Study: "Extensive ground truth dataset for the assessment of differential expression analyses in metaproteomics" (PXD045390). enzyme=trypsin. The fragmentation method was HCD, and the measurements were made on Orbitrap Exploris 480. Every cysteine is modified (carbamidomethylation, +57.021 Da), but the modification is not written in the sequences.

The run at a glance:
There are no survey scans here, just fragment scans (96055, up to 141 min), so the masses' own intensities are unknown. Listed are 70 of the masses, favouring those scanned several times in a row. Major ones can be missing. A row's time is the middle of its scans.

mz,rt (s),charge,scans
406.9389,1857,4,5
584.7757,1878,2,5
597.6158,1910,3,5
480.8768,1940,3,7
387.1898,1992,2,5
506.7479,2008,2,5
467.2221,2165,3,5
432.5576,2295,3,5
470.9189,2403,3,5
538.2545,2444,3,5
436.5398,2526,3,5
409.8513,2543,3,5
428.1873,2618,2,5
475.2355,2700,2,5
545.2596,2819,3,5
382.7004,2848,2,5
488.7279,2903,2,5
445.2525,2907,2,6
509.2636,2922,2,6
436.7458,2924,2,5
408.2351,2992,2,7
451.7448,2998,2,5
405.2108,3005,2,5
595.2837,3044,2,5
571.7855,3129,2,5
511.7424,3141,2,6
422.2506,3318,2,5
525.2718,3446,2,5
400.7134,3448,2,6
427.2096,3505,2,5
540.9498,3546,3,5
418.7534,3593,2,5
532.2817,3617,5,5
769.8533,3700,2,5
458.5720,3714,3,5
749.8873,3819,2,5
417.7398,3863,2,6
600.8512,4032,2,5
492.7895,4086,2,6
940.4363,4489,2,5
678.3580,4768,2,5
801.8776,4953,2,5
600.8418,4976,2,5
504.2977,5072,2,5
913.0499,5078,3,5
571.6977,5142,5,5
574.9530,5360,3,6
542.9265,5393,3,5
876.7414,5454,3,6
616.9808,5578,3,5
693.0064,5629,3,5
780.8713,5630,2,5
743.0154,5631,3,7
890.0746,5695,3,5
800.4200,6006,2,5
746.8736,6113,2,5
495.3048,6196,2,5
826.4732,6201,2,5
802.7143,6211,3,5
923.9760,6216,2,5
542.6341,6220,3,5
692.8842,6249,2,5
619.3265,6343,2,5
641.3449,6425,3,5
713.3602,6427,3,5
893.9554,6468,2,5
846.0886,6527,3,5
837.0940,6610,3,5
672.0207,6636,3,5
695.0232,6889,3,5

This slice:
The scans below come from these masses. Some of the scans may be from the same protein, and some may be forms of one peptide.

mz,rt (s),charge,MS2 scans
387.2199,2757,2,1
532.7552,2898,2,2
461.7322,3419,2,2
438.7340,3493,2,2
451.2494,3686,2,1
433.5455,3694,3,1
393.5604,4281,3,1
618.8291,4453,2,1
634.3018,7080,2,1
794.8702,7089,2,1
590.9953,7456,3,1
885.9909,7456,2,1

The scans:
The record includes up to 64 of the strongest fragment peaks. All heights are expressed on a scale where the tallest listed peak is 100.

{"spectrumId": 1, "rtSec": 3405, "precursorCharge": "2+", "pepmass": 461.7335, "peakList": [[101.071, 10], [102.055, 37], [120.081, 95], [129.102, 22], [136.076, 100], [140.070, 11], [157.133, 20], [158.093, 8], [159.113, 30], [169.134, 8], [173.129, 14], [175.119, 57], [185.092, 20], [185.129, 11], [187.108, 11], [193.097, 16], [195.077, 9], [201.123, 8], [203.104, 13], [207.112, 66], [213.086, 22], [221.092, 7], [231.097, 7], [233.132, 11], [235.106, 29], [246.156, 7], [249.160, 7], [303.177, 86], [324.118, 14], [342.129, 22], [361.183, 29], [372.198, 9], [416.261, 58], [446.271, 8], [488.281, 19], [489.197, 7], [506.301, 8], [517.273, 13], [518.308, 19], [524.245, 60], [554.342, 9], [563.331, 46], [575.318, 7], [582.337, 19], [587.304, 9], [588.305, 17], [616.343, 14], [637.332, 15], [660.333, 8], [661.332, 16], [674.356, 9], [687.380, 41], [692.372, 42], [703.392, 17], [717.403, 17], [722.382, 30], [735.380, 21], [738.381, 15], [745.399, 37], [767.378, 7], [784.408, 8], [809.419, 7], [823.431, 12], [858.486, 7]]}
Explained peaks:
y1: 175.119
y2: 246.156
y3: 303.177
y4: 416.261
y5: 563.331
y6: 692.372
b2: 231.097
y1-NH3: 158.093
y6-H2O: 674.356
b2-H2O: 213.086
b3-H2O: 342.129
b4-H2O: 489.197
a1: 102.055
a2: 203.104
immonium F: 120.081
Best candidate: ETEFLGAR (99%)
From: Tol-Pal system protein TolQ (tolQ, Q1MC69, Rhizobium johnstonii)

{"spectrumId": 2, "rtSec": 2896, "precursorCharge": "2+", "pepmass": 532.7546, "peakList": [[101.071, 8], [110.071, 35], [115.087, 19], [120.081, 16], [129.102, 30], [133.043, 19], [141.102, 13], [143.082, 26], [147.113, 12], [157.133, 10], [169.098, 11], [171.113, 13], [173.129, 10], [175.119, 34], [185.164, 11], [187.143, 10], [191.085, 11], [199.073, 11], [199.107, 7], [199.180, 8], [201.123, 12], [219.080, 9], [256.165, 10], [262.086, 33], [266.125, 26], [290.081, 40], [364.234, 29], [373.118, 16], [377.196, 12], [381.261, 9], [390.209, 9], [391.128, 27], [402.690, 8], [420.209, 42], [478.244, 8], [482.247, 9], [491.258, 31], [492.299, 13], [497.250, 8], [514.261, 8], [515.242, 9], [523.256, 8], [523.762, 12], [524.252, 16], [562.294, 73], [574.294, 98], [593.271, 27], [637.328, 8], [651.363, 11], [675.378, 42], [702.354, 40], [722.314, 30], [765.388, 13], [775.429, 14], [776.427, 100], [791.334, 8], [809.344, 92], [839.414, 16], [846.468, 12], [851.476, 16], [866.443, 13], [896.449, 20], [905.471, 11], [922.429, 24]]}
Explained peaks:
y1: 175.119
y3: 377.196
y5: 593.271
y6: 722.314
y7: 809.344
y8: 922.429
b2: 143.082
b3: 256.165
y7-H2O: 791.334
a2: 115.087
Best candidate: AALSETDMAR (98%)
From: DUF1045 domain-containing protein (RL0165, Q1MMZ8, Rhizobium johnstonii)

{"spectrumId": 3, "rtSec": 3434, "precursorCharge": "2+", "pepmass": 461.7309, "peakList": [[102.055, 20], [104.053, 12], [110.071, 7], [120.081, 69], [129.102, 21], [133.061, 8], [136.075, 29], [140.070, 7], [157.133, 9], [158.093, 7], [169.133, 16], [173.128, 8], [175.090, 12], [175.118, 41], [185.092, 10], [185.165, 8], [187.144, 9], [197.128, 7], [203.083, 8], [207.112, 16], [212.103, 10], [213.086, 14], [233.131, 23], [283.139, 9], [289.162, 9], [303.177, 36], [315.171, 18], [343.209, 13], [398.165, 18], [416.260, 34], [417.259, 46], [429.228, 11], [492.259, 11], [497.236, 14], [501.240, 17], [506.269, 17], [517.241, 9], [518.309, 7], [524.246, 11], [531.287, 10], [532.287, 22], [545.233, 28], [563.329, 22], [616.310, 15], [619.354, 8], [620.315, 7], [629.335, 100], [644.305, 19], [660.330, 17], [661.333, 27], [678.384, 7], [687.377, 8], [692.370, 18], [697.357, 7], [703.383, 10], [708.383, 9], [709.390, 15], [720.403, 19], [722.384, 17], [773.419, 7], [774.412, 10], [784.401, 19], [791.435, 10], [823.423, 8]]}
Same precursor as scan 1 and at about the same time. Shared peaks include scan 1's y1, y3, y4, y5 and y6.
Explained peaks:
y1: 175.118
y3: 303.177
y4: 416.260
y5: 563.329
y6: 692.370
y1-NH3: 158.093
b2-H2O: 213.086
a1: 102.055
immonium F: 120.081
Best candidate: ETEFLGAR (90%)
From: Tol-Pal system protein TolQ (tolQ, Q1MC69, Rhizobium johnstonii)
Probably mixed in: VPNADFIPDNRK, 3+, precursor 462.58. Ions: b2 197.128, y3 417.259, b5 497.236, y5 629.335, b6 644.305

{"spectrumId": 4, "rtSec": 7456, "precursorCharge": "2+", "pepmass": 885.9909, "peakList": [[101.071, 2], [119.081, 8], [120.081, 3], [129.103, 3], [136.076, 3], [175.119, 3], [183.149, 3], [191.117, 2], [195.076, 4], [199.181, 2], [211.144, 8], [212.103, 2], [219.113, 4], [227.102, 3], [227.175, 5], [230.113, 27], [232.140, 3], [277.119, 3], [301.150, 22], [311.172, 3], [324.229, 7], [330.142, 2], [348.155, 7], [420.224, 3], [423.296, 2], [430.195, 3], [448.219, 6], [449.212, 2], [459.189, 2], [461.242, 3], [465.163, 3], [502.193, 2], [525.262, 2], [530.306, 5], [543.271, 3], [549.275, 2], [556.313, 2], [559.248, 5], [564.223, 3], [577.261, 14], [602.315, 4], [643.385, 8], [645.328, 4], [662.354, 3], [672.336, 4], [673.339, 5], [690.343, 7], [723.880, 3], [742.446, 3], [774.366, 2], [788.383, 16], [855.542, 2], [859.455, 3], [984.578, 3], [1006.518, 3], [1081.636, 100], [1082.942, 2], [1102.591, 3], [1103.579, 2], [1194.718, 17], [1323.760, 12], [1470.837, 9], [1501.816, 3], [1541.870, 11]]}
Explained peaks:
y1: 175.119
y2: 232.140
y5: 530.306
y6: 643.385
y8: 855.542
y9: 984.578
y10: 1081.636
y11: 1194.718
y12: 1323.760
y13: 1470.837
y14: 1541.870
b2: 230.113
b3: 301.150
b4: 448.219
b5: 577.261
b6: 690.343
b2-H2O: 212.103
b5-H2O: 559.248
b6-H2O: 672.336
a4: 420.224
a6: 662.354
int IP-CO: 183.149
int AF-CO: 191.117
int IP: 211.144
int AF: 219.113
int PE: 227.102
int FE: 277.119
int AFE-H2O: 330.142
int AFE: 348.155
int AFEI: 461.242
immonium Q: 101.071
immonium F: 120.081
Best candidate: TQAFEIPELVLGQLGR (99%)
From: DUF1045 domain-containing protein (RL0165, Q1MMZ8, Rhizobium johnstonii)

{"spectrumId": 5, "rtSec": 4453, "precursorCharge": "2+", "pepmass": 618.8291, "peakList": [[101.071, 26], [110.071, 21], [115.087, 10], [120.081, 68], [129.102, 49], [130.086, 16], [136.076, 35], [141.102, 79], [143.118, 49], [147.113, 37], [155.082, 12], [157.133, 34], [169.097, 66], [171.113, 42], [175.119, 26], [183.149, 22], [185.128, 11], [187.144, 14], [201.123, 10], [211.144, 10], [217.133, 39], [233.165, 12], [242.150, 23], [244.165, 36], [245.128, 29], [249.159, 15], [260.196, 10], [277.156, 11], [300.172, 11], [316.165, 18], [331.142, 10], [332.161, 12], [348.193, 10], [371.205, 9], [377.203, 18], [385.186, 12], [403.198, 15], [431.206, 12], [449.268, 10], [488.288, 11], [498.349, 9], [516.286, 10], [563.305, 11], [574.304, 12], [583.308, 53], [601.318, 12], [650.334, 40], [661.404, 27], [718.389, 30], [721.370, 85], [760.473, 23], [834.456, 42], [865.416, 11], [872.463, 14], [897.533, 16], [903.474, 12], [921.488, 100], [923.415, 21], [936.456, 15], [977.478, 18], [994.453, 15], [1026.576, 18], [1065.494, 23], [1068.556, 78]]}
Explained peaks:
y1: 147.113
y3: 377.203
y5: 563.305
y6: 650.334
y7: 721.370
y8: 834.456
y9: 921.488
y10: 1068.556
y11²⁺: 583.308
b2: 169.097
b3: 316.165
b4: 403.198
b5: 516.286
y1-H2O: 129.102
y1-NH3: 130.086
y9-H2O: 903.474
y11-H2O²⁺: 574.304
b4-H2O: 385.186
a2: 141.102
a5: 488.288
int LA-CO: 157.133
int LA: 185.128
int SL: 201.123
int PF-CO: 217.133
int PF: 245.128
int PFS: 332.161
int FSL: 348.193
immonium F: 120.081
Best candidate: APFSLASSVTEK (99%)
From: DUF1045 domain-containing protein (RL0165, Q1MMZ8, Rhizobium johnstonii)

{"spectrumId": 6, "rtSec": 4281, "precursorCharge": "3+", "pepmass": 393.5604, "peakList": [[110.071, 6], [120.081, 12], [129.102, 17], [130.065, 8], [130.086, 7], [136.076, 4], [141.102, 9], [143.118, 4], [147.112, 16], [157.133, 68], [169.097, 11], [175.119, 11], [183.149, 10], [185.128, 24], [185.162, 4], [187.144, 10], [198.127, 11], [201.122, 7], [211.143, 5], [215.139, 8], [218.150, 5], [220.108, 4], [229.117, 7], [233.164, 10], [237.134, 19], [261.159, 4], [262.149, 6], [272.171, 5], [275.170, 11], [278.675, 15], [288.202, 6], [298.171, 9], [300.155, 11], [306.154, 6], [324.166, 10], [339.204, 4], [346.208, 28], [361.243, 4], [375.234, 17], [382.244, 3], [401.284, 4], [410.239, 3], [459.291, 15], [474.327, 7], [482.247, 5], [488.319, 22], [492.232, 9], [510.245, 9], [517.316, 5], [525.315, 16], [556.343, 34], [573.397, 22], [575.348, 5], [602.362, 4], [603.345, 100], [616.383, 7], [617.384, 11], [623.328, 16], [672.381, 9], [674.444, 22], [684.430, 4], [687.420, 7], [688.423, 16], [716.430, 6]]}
Explained peaks:
y1: 147.112
y2: 218.150
y3: 275.170
y4: 346.208
y5: 459.291
y6: 556.343
y6²⁺: 278.675
b2: 237.134
b3: 324.166
b4: 510.245
b5: 623.328
y1-H2O: 129.102
y1-NH3: 130.086
y2-NH3: 201.122
b3-H2O: 306.154
b4-H2O: 492.232
a4: 482.247
int PLAG: 339.204
int PLAGA: 410.239
immonium H: 110.071
Best candidate: VHSWLPLAGAK (99%)
From: DUF1045 domain-containing protein (RL0165, Q1MMZ8, Rhizobium johnstonii)

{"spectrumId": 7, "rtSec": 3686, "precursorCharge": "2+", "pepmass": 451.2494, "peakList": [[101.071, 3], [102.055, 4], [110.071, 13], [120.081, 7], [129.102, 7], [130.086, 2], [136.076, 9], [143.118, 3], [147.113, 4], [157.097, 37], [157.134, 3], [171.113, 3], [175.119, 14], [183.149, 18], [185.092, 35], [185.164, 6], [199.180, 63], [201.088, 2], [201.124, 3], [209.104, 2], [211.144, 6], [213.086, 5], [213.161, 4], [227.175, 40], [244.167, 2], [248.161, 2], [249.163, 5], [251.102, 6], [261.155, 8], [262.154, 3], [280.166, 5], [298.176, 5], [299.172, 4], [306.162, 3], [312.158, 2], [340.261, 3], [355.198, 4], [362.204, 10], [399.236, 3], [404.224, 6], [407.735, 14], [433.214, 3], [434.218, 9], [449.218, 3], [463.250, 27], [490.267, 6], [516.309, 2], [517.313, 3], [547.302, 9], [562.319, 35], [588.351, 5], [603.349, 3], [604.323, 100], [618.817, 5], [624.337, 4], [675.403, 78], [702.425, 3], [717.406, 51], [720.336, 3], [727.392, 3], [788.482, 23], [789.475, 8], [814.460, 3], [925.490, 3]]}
Explained peaks:
y1: 175.119
y2: 306.162
y3: 434.218
y4: 547.302
y5: 604.323
y6: 717.406
y7: 814.460
y7²⁺: 407.735
b2: 185.092
b3: 298.176
b4: 355.198
b3-H2O: 280.166
a2: 157.097
int GLQ: 299.172
immonium Q: 101.071
Best candidate: SPIGLQMR (99%)
From: Tol-Pal system protein TolQ (tolQ, Q1MC69, Rhizobium johnstonii)
Probably mixed in: ILIVTTGGK, 2+, precursor 451.29. Ions: y1 147.113, b2 227.175, y3 261.155, b3 340.261, y4 362.204, y5 463.250, y6 562.319, y7 675.403

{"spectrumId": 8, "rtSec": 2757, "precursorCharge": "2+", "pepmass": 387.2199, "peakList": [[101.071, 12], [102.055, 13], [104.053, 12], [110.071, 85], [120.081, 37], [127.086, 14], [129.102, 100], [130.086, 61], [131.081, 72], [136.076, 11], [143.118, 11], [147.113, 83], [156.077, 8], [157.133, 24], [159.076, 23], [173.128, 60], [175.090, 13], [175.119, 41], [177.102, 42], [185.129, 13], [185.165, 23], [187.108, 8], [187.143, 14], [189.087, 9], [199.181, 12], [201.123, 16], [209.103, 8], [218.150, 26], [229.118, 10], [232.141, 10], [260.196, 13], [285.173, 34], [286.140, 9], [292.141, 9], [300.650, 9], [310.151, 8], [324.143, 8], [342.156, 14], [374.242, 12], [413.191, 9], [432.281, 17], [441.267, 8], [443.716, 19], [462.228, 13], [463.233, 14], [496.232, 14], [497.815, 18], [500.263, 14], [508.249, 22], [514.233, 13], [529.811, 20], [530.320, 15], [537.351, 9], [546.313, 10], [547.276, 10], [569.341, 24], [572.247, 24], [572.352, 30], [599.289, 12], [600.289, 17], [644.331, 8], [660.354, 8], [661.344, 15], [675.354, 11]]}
Explained peaks:
y1: 147.113
y2: 260.196
y4: 432.281
y5: 569.341
y5²⁺: 285.173
b3: 342.156
b4: 413.191
b5: 514.233
y1-H2O: 129.102
y1-NH3: 130.086
b3-H2O: 324.143
b5-H2O: 496.232
a2: 177.102
int HAT-H2O: 292.141
int HAT: 310.151
immonium H: 110.071
immonium F: 120.081
Best candidate: GFHATIK (95%)
From: DUF1045 domain-containing protein (RL0165, Q1MMZ8, Rhizobium johnstonii)

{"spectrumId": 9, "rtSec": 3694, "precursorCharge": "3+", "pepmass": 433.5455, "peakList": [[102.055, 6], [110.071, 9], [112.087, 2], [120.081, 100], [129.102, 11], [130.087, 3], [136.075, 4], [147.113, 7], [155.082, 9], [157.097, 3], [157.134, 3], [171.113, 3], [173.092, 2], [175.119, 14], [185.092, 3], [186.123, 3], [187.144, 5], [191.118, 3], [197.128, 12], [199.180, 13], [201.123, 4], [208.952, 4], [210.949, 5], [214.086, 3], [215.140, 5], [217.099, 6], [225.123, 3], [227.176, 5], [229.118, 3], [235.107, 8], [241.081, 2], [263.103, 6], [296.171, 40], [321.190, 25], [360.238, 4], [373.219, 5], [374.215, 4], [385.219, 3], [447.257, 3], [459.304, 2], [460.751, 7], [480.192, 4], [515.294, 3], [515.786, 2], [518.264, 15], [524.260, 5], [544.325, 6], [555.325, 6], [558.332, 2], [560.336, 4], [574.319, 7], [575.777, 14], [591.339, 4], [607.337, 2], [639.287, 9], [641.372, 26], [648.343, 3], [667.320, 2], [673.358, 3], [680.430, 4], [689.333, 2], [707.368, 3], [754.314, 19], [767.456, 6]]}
Explained peaks: none
Best candidate: no confident match

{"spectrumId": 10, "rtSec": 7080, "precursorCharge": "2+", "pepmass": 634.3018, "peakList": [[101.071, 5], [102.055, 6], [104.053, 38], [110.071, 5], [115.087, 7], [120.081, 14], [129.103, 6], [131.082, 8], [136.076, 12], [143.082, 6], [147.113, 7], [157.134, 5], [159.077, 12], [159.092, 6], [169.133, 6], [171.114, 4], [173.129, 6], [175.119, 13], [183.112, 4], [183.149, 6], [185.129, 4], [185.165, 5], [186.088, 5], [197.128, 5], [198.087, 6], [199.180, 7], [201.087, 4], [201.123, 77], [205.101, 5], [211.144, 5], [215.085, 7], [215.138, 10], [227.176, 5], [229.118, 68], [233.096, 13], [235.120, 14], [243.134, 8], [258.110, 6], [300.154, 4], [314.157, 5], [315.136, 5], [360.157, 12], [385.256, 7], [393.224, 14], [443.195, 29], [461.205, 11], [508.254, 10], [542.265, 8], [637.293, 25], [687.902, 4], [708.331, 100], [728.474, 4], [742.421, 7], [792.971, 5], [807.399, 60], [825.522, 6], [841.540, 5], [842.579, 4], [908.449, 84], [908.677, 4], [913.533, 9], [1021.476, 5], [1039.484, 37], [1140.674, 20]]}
Explained peaks:
y1: 175.119
y3: 393.224
y4: 508.254
y5: 637.293
y6: 708.331
y7: 807.399
y8: 908.449
y9: 1039.484
b2: 229.118
b3: 360.157
b4: 461.205
y9-H2O: 1021.476
b4-H2O: 443.195
b5-H2O: 542.265
a2: 201.123
int VA: 171.114
int AE: 201.087
int MT-CO: 205.101
int MT-H2O: 215.085
int MT: 233.096
int VAE: 300.154
immonium E: 102.055
immonium M: 104.053
immonium F: 120.081
Best candidate: DLMTVAEDFAR (99%)
From: DUF1045 domain-containing protein (RL0165, Q1MMZ8, Rhizobium johnstonii)

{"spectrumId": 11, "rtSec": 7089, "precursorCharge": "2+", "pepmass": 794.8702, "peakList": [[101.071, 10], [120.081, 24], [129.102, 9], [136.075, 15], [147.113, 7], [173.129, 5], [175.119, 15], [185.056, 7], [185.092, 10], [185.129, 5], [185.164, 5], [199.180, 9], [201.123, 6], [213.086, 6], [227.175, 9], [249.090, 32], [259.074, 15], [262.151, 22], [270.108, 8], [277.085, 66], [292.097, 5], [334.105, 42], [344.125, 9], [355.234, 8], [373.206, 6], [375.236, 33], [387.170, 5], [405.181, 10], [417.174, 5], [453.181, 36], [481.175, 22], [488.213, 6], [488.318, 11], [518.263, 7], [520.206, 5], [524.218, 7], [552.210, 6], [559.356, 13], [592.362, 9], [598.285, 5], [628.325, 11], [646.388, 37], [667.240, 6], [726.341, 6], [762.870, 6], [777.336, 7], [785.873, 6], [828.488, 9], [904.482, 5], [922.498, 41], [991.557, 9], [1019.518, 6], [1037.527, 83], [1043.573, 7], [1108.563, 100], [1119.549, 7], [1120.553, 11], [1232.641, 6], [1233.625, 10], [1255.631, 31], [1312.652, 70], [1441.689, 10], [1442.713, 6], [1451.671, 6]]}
Explained peaks:
y1: 175.119
y2: 262.151
y3: 375.236
y4: 488.318
y5: 559.356
y6: 646.388
y8: 922.498
y9: 1037.527
y10: 1108.563
y11: 1255.631
y11²⁺: 628.325
y12: 1312.652
y13: 1441.689
b2: 277.085
b3: 334.105
b4: 481.175
b5: 552.210
b6: 667.240
y8-H2O: 904.482
y9-H2O: 1019.518
b2-CH4SO: 213.086
b2-H2O: 259.074
b3-CH4SO: 270.108
b4-CH4SO: 417.174
b5-CH4SO: 488.213
a2: 249.090
a4: 453.181
a5: 524.218
prec-CH4SO²⁺: 762.870
int LS-CO: 173.129
int AI: 185.129
int IL-CO: 199.180
int LS: 201.123
int IL: 227.175
immonium F: 120.081
Best candidate: M(ox)EGFADEFSAILSR (99%)
From: Tol-Pal system protein TolQ (tolQ, Q1MC69, Rhizobium johnstonii)

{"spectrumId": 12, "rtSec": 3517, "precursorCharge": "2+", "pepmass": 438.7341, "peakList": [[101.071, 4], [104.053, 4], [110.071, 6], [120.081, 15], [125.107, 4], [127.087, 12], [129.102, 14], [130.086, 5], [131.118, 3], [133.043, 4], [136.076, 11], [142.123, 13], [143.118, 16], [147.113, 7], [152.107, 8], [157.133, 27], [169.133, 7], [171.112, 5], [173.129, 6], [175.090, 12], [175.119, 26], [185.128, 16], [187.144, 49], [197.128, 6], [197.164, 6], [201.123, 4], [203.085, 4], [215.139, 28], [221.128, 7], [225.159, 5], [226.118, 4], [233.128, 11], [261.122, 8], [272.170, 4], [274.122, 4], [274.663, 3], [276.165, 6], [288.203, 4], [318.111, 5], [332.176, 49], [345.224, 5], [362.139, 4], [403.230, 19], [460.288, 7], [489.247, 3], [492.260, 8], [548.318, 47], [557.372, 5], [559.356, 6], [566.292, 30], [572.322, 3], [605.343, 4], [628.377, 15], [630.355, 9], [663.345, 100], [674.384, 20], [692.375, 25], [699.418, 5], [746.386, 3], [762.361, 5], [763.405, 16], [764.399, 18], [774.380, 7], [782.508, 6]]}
Explained peaks:
y1: 175.119
y4: 460.288
y5: 559.356
y6: 674.384
b2: 203.085
b3: 318.111
a2: 175.090
immonium M: 104.053
Best candidate: AMDVTLAR (90%)
From: Tol-Pal system protein TolQ (tolQ, Q1MC69, Rhizobium johnstonii)

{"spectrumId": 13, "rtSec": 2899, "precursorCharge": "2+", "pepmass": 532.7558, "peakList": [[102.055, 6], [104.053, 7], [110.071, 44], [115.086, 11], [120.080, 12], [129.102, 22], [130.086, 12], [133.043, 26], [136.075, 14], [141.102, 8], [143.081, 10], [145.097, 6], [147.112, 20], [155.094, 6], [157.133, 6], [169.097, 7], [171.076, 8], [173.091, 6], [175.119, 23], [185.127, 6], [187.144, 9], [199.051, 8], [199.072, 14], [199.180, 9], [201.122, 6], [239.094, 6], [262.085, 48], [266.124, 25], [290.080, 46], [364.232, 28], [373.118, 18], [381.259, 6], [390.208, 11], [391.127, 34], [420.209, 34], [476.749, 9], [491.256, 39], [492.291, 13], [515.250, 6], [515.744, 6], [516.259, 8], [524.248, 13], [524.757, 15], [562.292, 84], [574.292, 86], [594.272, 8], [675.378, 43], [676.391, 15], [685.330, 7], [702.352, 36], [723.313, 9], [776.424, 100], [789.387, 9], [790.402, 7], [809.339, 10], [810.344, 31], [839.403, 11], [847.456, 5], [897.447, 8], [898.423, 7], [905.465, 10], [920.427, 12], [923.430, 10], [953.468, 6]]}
The same precursor as scan 2 and at about the same time. Shared peaks include scan 2's b2, y1 and y7.
Explained peaks:
y1: 175.119
y7: 809.339
b2: 143.081
a2: 115.086
prec-NH3²⁺: 524.248
immonium E: 102.055
immonium M: 104.053
Best candidate: AALSETDMAR (90%)
From: DUF1045 domain-containing protein (RL0165, Q1MMZ8, Rhizobium johnstonii)

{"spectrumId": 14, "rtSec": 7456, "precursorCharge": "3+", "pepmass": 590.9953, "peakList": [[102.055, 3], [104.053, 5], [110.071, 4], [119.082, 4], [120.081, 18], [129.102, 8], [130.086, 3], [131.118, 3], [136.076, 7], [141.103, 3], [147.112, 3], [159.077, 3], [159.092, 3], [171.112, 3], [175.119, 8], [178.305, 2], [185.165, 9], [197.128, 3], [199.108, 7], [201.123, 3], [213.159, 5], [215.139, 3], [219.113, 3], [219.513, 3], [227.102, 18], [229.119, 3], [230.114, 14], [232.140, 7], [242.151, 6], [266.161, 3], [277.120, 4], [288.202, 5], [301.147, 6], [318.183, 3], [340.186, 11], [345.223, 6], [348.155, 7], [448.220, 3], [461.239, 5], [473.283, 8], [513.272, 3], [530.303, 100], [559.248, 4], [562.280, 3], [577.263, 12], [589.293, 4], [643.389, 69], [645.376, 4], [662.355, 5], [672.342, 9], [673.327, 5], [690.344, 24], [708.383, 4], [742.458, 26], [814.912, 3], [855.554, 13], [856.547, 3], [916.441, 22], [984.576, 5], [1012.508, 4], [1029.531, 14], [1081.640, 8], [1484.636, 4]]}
The same neutral mass as scan 4, in a different charge state and at about the same time. Shared peaks include that scan's b5, b6, y1, y2, y5, y6, y9 and y10.
Explained peaks:
y1: 175.119
y2: 232.140
y3: 345.223
y4: 473.283
y5: 530.303
y6: 643.389
y7: 742.458
y9: 984.576
y10: 1081.640
b2: 230.114
b3: 301.147
b4: 448.220
b5: 577.263
b6: 690.344
b8: 916.441
b9: 1029.531
y5-NH3: 513.272
b5-H2O: 559.248
b6-H2O: 672.342
b6-NH3: 673.327
b9-NH3: 1012.508
a6: 662.355
int LG: 171.112
int LV-CO: 185.165
int PE-CO: 199.108
int LV: 213.159
int AF: 219.113
int PE: 227.102
int QL: 242.151
int FE: 277.120
int EIP: 340.186
int AFE: 348.155
int AFEI: 461.239
immonium E: 102.055
immonium F: 120.081
Best candidate: TQAFEIPELVLGQLGR (99%)
From: DUF1045 domain-containing protein (RL0165, Q1MMZ8, Rhizobium johnstonii)

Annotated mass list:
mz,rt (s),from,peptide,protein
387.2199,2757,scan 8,GFHATIK,DUF1045 domain-containing protein (Q1MMZ8)
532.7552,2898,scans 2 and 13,AALSETDMAR,DUF1045 domain-containing protein (Q1MMZ8)
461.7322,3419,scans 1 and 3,ETEFLGAR,tolQ
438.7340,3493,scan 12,AMDVTLAR,tolQ
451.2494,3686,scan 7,SPIGLQMR,tolQ
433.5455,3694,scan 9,no label,-
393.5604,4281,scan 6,VHSWLPLAGAK,DUF1045 domain-containing protein (Q1MMZ8)
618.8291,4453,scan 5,APFSLASSVTEK,DUF1045 domain-containing protein (Q1MMZ8)
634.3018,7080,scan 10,DLMTVAEDFAR,DUF1045 domain-containing protein (Q1MMZ8)
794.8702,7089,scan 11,M(ox)EGFADEFSAILSR,tolQ
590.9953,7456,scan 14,TQAFEIPELVLGQLGR,DUF1045 domain-containing protein (Q1MMZ8)
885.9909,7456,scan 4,TQAFEIPELVLGQLGR,DUF1045 domain-containing protein (Q1MMZ8)

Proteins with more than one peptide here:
- Scans 1, 3, 7, 11 and 12: 4 peptides of Tol-Pal system protein TolQ (tolQ, Q1MC69, Rhizobium johnstonii). These scans cover residues 107-114, 118-133 and 213-226 of its 239 residues.
- Scans 2, 4, 5, 6, 8, 10, 13 and 14: 6 peptides of DUF1045 domain-containing protein (RL0165, Q1MMZ8, Rhizobium johnstonii). These scans cover residues 57-86, 88-103, 132-141 and 220-230 of its 231 residues.